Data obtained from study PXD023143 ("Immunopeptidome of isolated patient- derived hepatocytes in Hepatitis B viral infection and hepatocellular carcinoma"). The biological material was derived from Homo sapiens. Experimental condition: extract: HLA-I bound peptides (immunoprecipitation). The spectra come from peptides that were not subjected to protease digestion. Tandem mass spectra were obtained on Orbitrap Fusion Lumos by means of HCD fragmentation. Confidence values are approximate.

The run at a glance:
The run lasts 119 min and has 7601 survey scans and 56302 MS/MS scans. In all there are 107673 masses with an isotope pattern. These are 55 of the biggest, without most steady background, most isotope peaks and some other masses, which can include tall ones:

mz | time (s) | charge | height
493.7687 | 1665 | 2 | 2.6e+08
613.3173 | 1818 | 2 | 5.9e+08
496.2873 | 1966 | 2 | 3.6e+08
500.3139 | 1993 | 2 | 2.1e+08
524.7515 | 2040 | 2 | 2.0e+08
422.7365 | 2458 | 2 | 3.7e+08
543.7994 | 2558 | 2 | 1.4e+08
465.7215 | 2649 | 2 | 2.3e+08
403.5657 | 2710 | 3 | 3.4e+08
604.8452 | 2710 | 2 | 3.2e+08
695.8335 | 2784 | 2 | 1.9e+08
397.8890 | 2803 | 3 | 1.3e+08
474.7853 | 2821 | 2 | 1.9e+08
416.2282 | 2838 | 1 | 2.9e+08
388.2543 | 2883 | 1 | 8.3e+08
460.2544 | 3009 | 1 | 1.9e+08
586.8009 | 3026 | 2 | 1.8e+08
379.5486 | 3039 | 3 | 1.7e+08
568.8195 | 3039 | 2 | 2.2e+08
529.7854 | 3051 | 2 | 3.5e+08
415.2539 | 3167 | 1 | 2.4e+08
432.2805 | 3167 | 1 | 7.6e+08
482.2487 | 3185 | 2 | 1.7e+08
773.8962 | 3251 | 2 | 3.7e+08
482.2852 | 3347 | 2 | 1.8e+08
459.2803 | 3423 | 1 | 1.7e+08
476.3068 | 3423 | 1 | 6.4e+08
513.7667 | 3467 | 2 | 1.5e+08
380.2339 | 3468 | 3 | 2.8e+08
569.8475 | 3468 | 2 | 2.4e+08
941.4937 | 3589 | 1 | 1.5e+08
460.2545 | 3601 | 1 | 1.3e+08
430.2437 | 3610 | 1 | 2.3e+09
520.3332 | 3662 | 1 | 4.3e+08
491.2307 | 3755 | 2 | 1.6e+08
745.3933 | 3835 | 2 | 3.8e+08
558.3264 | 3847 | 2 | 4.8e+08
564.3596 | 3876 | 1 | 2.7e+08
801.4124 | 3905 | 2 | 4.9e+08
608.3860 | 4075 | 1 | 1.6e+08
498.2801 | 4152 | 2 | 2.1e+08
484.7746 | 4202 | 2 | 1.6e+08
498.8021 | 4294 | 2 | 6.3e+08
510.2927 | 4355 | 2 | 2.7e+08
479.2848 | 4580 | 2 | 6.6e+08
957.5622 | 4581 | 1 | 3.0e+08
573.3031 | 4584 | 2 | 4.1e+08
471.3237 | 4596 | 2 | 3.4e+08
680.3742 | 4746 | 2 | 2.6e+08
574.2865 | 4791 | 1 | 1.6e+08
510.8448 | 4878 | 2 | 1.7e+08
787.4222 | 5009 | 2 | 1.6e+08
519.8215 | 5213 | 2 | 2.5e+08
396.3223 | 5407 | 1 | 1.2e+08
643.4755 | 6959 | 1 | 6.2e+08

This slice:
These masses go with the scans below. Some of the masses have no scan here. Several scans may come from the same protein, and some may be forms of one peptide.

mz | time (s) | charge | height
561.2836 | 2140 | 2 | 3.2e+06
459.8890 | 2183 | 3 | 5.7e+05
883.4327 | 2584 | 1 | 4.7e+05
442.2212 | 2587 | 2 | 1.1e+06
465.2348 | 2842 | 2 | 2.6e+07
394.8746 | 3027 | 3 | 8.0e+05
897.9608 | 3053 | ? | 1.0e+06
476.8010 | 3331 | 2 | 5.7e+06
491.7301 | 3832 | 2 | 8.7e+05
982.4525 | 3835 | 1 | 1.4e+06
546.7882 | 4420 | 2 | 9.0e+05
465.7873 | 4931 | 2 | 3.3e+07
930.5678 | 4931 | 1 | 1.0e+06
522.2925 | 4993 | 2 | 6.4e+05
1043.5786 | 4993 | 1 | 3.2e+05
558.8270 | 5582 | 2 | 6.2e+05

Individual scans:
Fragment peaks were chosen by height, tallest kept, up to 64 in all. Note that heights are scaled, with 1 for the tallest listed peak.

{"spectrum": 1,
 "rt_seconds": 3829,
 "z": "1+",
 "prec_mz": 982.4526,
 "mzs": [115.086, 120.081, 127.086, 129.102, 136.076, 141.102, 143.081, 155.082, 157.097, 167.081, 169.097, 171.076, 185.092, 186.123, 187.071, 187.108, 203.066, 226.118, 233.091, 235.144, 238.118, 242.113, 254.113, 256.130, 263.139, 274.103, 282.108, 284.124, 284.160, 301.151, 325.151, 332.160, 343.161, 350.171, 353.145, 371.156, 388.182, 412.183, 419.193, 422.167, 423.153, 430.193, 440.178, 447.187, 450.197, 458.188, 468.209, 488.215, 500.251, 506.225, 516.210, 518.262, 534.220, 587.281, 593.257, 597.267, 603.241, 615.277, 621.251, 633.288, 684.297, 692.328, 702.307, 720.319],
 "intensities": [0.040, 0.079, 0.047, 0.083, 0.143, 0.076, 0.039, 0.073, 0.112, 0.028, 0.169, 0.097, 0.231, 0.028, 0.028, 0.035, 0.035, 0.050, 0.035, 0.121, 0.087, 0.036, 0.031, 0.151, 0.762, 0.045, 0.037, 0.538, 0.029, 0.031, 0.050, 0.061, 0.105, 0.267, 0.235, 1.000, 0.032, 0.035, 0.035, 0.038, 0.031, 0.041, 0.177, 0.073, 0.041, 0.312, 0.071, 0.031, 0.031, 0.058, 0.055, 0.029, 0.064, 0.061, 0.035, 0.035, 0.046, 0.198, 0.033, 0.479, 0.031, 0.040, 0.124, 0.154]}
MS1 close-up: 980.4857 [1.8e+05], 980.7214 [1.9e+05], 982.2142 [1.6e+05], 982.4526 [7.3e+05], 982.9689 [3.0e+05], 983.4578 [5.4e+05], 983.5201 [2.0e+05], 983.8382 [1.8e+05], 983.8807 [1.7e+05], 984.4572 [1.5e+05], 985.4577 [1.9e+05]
Proposed peptide: YVSPADSPF
Estimated probability: 0.99
From: Transferrin receptor protein 2 (TFR2, Q9UP52)
Fragment annotation: imm F at 120.081 | imm Y at 136.076 | a2 at 235.144 | int(SPA-H2O) at 238.118 | int(SPA) at 256.130 | b2 at 263.139 | int(ADS) at 274.103 | int(PAD) at 284.124 | int(VSP) at 284.160 | y3-H2O at 332.160 | b3 at 350.171 | int(SPAD) at 371.156 | y4-H2O at 447.187 | int(PADSP) at 468.209 | b5-H2O at 500.251 | b5 at 518.262 | b6-H2O at 615.277 | b6 at 633.288 | a7 at 692.328 | b7-H2O at 702.307 | b7 at 720.319

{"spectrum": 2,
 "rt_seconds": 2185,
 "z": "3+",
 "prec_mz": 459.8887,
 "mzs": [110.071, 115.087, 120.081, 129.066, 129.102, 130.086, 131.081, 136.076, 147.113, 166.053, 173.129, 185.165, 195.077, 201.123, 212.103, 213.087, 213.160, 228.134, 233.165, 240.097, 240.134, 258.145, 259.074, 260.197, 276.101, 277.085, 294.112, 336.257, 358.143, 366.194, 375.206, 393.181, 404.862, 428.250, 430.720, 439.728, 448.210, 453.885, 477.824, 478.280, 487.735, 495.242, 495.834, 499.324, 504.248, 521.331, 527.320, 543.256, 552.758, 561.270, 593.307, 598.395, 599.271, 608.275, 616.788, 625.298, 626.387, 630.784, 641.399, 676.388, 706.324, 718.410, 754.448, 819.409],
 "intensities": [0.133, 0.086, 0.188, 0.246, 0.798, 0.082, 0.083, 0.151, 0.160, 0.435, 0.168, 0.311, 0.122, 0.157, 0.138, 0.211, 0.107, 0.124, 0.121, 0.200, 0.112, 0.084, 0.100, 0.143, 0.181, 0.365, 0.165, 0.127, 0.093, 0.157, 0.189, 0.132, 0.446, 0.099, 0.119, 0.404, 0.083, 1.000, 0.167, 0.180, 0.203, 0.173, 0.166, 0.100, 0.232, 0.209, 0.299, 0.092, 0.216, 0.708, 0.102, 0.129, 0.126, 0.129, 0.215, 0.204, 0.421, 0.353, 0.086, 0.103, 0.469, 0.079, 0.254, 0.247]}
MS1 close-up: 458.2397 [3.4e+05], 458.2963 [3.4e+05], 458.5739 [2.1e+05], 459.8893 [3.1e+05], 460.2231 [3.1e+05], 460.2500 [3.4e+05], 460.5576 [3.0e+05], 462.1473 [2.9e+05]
Proposed peptide: QQNEERDGVRF
Estimated probability: 0.99
From: Protein transport protein Sec23A (SEC23A, Q15436) (or a close relative)
Fragment annotation: imm F at 120.081 | b2-NH3 at 240.097 | y6²⁺ at 375.206 | b6²⁺ at 393.181 | y7-H2O²⁺ at 430.720 | y7²⁺ at 439.728 | prec-H2O³⁺ at 453.885 | y4 at 478.280 | y8-H2O²⁺ at 495.242 | y8²⁺ at 504.248 | y9-NH3²⁺ at 552.758 | y9²⁺ at 561.270 | y5 at 593.307 | y10-NH3²⁺ at 616.788 | y10²⁺ at 625.298

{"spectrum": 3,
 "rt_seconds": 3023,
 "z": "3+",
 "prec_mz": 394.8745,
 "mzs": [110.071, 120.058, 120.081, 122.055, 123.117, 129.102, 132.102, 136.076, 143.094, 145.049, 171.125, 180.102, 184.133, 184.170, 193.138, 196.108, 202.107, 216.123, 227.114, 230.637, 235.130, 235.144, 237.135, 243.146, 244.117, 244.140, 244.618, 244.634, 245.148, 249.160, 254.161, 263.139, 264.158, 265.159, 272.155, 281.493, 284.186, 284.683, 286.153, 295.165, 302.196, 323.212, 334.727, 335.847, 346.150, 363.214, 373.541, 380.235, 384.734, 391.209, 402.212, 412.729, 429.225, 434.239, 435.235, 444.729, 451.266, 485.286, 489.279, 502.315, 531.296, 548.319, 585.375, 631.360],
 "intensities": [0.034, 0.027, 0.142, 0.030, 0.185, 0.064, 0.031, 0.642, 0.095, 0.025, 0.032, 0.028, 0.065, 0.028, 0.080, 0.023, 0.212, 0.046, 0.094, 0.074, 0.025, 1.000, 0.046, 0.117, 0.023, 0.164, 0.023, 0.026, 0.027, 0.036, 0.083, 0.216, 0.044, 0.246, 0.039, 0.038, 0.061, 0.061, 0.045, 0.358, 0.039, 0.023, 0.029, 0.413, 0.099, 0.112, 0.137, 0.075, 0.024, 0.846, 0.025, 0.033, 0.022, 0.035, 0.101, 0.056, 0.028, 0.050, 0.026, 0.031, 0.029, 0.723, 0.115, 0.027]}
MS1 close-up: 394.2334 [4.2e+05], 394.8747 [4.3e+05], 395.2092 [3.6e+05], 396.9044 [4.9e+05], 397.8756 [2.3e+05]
Proposed peptide: SRFPM(ox)PRYI
Estimated probability: 0.99
From: Protein transport protein Sec23A (SEC23A, Q15436)
Fragment annotation: imm F at 120.081 | y1 at 132.102 | imm Y at 136.076 | b3²⁺ at 196.108 | b2-NH3 at 227.114 | b2 at 244.140 | b4²⁺ at 244.634 | int(PR) at 254.161 | y2 at 295.165 | a3 at 363.214 | prec-CH4SO³⁺ at 373.541 | b3 at 391.209 | y3-NH3 at 434.239 | b7²⁺ at 444.729 | y3 at 451.266 | y4-NH3 at 531.296 | y4 at 548.319 | y5-CH4SO at 631.360

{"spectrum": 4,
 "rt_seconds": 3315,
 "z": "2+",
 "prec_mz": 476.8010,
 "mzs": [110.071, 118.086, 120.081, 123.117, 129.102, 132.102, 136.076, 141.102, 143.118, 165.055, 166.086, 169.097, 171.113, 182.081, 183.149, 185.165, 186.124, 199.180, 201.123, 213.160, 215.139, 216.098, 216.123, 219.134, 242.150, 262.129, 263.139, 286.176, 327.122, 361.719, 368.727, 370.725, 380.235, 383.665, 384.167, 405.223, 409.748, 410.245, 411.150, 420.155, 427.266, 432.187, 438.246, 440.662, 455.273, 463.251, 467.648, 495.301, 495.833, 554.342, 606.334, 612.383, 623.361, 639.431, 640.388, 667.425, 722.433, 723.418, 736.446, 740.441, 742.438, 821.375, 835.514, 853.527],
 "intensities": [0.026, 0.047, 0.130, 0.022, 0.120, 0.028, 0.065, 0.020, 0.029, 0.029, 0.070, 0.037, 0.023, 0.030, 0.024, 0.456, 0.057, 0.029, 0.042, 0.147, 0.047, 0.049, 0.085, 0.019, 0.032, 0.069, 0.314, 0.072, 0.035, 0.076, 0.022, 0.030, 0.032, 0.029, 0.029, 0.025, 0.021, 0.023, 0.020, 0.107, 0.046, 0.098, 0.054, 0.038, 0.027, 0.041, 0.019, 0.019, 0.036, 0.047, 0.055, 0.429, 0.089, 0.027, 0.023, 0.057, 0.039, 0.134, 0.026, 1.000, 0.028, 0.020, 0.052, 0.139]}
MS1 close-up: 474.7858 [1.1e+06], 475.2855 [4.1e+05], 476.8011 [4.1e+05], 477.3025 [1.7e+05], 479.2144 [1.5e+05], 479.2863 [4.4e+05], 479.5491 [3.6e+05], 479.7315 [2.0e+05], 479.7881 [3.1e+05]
Proposed peptide: VLQGRLPAV
Estimated probability: 0.99
From: Transferrin receptor protein 2 (TFR2, Q9UP52)
Fragment annotation: y1 at 118.086 | int(PA-CO) at 141.102 | int(PA) at 169.097 | y2-H2O at 171.113 | a2 at 185.165 | b2 at 213.160 | int(LQ) at 242.150 | y3 at 286.176 | y7²⁺ at 370.725 | b8-NH3²⁺ at 409.748 | y8²⁺ at 427.266 | int(LQGR) at 455.273 | b5 at 554.342 | y6 at 612.383 | a6 at 639.431 | b6 at 667.425 | y7-NH3 at 723.418 | y7 at 740.441 | b8 at 835.514 | y8 at 853.527

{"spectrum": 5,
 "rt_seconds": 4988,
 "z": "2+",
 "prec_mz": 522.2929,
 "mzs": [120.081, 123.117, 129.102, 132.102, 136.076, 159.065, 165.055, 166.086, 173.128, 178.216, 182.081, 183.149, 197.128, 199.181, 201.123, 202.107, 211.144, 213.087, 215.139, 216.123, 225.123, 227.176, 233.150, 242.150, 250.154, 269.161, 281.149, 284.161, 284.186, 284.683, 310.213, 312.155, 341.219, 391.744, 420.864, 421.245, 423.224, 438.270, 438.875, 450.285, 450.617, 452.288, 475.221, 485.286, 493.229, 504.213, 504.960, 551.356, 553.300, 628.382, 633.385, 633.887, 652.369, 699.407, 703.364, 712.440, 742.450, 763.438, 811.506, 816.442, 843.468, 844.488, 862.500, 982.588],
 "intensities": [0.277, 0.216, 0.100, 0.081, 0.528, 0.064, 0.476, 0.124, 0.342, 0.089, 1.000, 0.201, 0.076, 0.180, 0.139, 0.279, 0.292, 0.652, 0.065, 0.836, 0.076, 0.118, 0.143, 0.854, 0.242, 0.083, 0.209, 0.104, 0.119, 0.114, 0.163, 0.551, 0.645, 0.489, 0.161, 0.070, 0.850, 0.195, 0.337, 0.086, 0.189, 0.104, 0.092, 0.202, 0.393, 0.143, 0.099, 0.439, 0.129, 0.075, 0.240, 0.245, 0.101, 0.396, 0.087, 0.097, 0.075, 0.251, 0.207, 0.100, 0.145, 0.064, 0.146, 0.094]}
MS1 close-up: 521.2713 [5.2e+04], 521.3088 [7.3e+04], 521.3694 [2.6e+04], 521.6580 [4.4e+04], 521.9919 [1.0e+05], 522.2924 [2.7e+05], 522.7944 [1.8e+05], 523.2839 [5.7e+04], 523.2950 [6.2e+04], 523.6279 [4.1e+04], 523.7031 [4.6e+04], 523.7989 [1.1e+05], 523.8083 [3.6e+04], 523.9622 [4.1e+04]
Proposed peptide: IQVPIPDVY
Estimated probability: 0.99
From: RNA-binding protein 47 (RBM47, A0AV96)
Fragment annotation: imm Y at 136.076 | y1 at 182.081 | b2-NH3 at 225.123 | b2 at 242.150 | y2 at 281.149 | int(VPI) at 310.213 | int(PDV) at 312.155 | b3 at 341.219 | b4-NH3 at 421.245 | int(PIPD) at 423.224 | b4 at 438.270 | y4-H2O at 475.221 | y4 at 493.229 | b5 at 551.356 | y6 at 703.364 | b7 at 763.438 | b8-H2O at 844.488 | b8 at 862.500

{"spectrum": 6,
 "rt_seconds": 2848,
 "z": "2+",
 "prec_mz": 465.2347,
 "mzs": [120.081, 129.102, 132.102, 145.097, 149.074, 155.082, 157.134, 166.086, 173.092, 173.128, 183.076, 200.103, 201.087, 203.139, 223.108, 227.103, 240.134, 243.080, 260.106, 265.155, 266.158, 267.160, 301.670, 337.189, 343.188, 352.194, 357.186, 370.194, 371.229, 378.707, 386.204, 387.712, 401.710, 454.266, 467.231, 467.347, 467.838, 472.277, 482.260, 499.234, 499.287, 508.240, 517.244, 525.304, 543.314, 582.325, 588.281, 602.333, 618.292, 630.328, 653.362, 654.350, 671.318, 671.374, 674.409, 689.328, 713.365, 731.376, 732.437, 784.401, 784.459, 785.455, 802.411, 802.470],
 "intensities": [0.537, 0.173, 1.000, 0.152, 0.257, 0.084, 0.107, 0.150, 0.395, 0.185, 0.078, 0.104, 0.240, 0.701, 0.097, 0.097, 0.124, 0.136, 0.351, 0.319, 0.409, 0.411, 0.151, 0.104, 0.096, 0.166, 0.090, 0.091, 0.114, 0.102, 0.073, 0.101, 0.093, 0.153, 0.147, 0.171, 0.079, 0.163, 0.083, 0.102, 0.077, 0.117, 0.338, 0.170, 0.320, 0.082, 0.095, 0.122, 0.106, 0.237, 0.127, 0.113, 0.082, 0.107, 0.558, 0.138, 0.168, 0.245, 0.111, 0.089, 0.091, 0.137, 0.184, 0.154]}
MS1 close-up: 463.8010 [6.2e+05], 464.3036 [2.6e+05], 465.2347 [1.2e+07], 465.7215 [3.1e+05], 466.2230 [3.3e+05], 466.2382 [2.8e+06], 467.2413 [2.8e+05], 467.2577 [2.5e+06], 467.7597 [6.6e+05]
Proposed peptide: no peptide assigned

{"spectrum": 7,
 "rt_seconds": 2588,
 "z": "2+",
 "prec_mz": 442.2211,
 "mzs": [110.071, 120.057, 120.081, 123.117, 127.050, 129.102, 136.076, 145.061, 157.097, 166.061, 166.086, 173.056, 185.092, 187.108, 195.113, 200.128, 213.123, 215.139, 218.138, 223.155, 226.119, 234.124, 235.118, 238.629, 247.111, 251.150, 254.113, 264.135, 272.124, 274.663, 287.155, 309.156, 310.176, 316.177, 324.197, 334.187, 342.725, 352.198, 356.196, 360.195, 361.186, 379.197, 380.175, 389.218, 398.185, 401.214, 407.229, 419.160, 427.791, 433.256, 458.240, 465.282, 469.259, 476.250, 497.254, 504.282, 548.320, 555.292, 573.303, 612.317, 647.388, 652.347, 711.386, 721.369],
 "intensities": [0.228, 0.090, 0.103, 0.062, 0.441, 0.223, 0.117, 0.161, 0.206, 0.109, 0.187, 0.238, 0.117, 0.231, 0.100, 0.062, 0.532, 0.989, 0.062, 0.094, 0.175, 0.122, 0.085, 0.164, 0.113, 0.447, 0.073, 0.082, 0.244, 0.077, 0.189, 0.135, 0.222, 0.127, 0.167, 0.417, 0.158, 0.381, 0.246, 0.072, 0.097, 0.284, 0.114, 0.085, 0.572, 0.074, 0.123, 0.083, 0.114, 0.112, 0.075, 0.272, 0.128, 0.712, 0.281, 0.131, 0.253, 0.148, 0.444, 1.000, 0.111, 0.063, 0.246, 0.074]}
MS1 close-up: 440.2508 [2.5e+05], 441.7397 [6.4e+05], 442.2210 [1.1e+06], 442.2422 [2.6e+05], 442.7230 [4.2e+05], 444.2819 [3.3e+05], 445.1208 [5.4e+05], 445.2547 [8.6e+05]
Proposed peptide: GDVM(ox)IHPV
Estimated probability: 0.99
From: Ribosome biogenesis protein BOP1 (BOP1, Q14137)
Fragment annotation: imm H at 110.071 | a2 at 145.061 | b2 at 173.056 | y2 at 215.139 | b3-H2O at 254.113 | b3 at 272.124 | y6-CH4SO²⁺ at 324.197 | y3-H2O at 334.187 | y3 at 352.198 | y6²⁺ at 356.196 | int(VM(ox)I) at 360.195 | int(M(ox)IH) at 398.185 | b4 at 419.160 | y4 at 465.282 | int(VM(ox)IH) at 497.254 | y5-CH4SO at 548.320 | y5 at 612.317 | y6-CH4SO at 647.388 | y6 at 711.386

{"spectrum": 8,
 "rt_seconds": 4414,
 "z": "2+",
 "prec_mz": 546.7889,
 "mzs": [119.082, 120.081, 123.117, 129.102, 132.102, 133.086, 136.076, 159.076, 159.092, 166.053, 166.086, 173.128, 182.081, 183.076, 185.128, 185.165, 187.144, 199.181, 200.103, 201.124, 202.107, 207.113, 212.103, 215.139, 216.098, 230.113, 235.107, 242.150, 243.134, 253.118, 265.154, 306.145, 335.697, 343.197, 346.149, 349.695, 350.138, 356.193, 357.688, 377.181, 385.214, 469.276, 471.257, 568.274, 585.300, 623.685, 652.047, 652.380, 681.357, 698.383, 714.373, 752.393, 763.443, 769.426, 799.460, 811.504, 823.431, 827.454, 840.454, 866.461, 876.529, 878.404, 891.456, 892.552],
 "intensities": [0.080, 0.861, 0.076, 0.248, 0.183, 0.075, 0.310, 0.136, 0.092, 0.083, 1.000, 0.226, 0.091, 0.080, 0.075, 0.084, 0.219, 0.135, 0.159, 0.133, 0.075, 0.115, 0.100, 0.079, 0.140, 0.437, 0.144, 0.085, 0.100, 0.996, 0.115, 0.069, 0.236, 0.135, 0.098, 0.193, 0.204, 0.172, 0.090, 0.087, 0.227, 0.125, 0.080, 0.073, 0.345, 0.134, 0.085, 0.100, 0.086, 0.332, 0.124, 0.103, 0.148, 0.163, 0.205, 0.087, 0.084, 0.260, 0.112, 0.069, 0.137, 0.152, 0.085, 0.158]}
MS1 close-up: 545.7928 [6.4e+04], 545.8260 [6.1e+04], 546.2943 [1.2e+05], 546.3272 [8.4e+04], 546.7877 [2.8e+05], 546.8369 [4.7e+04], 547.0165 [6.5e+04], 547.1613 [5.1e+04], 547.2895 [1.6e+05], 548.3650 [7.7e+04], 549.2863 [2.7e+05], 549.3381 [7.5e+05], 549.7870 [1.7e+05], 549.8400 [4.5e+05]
Proposed peptide: TQIQNIAASF
Estimated probability: 0.99
From: Protein transport protein Sec23A (SEC23A, Q15436)
Fragment annotation: imm F at 120.081 | int(AS) at 159.076 | y1 at 166.086 | int(IA) at 185.128 | b2-H2O at 212.103 | b2 at 230.113 | y2-H2O at 235.107 | int(QI) at 242.150 | y2 at 253.118 | y3-H2O at 306.145 | b3 at 343.197 | int(IQN) at 356.193 | y4-H2O at 377.181 | int(IQNI) at 469.276 | b4 at 471.257 | b5-NH3 at 568.274 | b5 at 585.300 | b6-NH3 at 681.357 | b6 at 698.383 | b7-NH3 at 752.393 | b7 at 769.426 | b8-NH3 at 823.431 | b8 at 840.454

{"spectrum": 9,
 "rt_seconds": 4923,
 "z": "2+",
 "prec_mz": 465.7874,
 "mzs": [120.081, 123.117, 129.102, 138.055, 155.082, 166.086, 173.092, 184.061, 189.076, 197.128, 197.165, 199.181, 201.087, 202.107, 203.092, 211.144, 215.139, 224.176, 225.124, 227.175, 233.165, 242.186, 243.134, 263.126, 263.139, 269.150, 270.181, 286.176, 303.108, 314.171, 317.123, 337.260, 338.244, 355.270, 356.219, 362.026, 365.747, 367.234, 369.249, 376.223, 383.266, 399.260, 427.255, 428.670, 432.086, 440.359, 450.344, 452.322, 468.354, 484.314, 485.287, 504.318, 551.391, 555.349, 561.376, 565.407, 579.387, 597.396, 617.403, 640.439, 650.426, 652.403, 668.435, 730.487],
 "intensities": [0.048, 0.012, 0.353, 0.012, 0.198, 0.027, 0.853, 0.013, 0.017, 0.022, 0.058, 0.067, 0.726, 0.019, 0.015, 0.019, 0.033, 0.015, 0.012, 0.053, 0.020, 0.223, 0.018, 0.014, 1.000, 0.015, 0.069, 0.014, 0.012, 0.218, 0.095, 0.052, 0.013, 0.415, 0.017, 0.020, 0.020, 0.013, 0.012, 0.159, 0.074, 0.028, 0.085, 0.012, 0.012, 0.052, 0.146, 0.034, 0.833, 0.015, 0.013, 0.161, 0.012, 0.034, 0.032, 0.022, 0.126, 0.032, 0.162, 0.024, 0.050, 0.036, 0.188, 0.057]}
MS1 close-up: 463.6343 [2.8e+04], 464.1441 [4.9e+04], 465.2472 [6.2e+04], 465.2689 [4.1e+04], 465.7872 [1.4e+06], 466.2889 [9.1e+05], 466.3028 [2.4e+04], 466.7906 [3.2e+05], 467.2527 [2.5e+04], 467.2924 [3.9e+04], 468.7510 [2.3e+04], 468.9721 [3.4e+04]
Proposed peptide: AELLKIPF
Estimated probability: 0.99
From: UDP-glucuronosyltransferase 2B4 (UGT2B4, P06133)
Fragment annotation: imm F at 120.081 | y1 at 166.086 | a2 at 173.092 | int(LL-CO) at 199.181 | b2 at 201.087 | int(IP) at 211.144 | int(EL-CO) at 215.139 | int(EL-H2O) at 225.124 | int(LL) at 227.175 | int(LK) at 242.186 | int(EL) at 243.134 | y2 at 263.139 | a3 at 286.176 | b3 at 314.171 | int(LLK) at 355.270 | int(ELL) at 356.219 | y6²⁺ at 365.747 | y3 at 376.223 | a4 at 399.260 | b4 at 427.255 | int(LKIP) at 452.322 | int(LLKI) at 468.354 | int(ELLK) at 484.314 | y4 at 504.318 | b5 at 555.349 | y5 at 617.403 | a6 at 640.439 | b6-H2O at 650.426 | b6 at 668.435 | y6 at 730.487

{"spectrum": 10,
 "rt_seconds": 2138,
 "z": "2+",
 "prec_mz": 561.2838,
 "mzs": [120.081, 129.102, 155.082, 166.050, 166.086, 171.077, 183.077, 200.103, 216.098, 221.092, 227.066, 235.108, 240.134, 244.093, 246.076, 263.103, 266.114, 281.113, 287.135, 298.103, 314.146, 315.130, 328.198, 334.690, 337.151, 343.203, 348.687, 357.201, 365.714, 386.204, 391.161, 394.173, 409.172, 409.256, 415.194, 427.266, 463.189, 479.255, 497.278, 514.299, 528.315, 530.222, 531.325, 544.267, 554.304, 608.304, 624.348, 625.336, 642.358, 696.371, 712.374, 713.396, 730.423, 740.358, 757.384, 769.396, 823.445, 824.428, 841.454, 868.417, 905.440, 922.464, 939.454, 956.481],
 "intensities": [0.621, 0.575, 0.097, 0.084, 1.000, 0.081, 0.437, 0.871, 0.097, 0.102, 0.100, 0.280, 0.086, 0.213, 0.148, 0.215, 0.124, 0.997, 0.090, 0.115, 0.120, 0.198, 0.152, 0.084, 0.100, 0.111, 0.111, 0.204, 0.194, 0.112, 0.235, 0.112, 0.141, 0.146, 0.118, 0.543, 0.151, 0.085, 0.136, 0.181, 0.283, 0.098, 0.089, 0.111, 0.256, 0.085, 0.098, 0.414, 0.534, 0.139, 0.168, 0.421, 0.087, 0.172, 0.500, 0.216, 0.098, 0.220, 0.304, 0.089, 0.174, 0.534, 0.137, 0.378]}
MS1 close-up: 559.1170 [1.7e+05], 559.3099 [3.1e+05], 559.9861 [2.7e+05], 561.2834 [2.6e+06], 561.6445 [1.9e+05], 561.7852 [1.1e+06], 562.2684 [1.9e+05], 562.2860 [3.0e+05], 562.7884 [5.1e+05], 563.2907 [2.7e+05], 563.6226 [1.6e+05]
Proposed peptide: AQKVTNAQDF
Estimated probability: 0.99
From: Transferrin receptor protein 2 (TFR2, Q9UP52)
Fragment annotation: imm F at 120.081 | y1 at 166.086 | b2-NH3 at 183.077 | b2 at 200.103 | int(TN) at 216.098 | int(QD) at 244.093 | y2-H2O at 263.103 | y2 at 281.113 | int(TNA) at 287.135 | int(NAQ) at 314.146 | int(AQD) at 315.130 | b3 at 328.198 | b7-NH3²⁺ at 348.687 | b7²⁺ at 357.201 | int(VTNA) at 386.204 | y3-H2O at 391.161 | y3 at 409.172 | b4-H2O at 409.256 | int(TNAQ) at 415.194 | b4 at 427.266 | b5 at 528.315 | b6-H2O at 624.348 | b6-NH3 at 625.336 | b6 at 642.358 | b7-NH3 at 696.371 | b7 at 713.396 | b8-H2O at 823.445 | b8-NH3 at 824.428 | b8 at 841.454 | y8-NH3 at 905.440 | y8 at 922.464 | b9-NH3 at 939.454 | b9 at 956.481

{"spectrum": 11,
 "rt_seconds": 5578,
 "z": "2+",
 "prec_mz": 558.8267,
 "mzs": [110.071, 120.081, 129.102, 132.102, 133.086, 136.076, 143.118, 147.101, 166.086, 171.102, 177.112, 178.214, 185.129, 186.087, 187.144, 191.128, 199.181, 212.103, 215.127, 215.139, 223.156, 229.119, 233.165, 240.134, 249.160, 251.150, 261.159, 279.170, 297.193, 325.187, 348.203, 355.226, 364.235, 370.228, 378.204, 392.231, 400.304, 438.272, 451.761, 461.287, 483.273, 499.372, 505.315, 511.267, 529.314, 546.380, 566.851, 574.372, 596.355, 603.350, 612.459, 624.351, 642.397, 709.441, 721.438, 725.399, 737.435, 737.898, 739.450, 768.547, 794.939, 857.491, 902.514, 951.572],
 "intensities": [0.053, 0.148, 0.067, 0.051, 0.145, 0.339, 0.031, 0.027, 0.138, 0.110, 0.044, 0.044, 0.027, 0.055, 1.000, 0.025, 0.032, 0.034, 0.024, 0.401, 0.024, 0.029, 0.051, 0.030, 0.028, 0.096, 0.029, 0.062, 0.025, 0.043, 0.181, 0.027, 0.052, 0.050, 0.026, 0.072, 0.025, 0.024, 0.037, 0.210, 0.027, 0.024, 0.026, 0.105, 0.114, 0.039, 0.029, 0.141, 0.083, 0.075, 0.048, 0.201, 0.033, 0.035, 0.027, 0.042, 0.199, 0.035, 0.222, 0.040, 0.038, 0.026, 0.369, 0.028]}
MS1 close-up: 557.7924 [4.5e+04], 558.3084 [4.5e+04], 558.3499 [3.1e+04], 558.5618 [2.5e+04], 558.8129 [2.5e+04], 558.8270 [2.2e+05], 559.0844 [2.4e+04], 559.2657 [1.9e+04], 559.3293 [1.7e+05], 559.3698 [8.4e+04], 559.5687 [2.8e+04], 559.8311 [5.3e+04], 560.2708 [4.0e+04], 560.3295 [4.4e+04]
Proposed peptide: TLYPLHILF
Estimated probability: 0.99
From: AP-1 complex subunit beta-1 (AP1B1, Q10567)
Fragment annotation: imm H at 110.071 | imm F at 120.081 | imm Y at 136.076 | y1 at 166.086 | a2 at 187.144 | b2 at 215.139 | int(LH-CO) at 223.156 | int(LH) at 251.150 | y2-H2O at 261.159 | y2 at 279.170 | int(PLH) at 348.203 | int(LHI) at 364.235 | y6²⁺ at 370.228 | b3 at 378.204 | y7²⁺ at 451.761 | int(PLHI) at 461.287 | int(YPLH) at 511.267 | y4 at 529.314 | int(PLHIL) at 574.372 | y5 at 642.397 | b6 at 725.399 | y6 at 739.450 | y7 at 902.514 | b8 at 951.572

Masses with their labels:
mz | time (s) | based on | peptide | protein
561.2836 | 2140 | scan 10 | AQKVTNAQDF | TFR2
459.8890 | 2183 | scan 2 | QQNEERDGVRF | SEC23A (or a close relative)
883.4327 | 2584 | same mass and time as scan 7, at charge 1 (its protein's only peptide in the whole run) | GDVM(ox)IHPV | BOP1 (rests on one peptide)
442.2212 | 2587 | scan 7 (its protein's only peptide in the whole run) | GDVM(ox)IHPV | BOP1 (rests on one peptide)
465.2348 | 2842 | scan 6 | unlabelled | -
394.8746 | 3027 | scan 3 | SRFPM(ox)PRYI | SEC23A
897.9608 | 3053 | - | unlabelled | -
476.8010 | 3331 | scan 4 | VLQGRLPAV | TFR2
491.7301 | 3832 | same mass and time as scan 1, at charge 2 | YVSPADSPF | TFR2
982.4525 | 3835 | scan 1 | YVSPADSPF | TFR2
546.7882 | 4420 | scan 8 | TQIQNIAASF | SEC23A
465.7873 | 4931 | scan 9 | AELLKIPF | UGT2B4
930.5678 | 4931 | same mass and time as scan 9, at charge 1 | AELLKIPF | UGT2B4
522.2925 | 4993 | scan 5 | IQVPIPDVY | RBM47
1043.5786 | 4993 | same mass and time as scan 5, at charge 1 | IQVPIPDVY | RBM47
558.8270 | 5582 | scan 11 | TLYPLHILF | AP1B1

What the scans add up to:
- Scans 1, 4 and 10: 3 peptides of Transferrin receptor protein 2 (TFR2, Q9UP52). These scans cover residues 281-290, 610-618 and 721-729 of its 801 residues.
- Scans 2, 3 and 8: 3 peptides of Protein transport protein Sec23A (SEC23A, Q15436). These scans cover residues 9-19, 508-517 and 698-706 of its 765 residues. 1 of the peptides could also come from a close relative.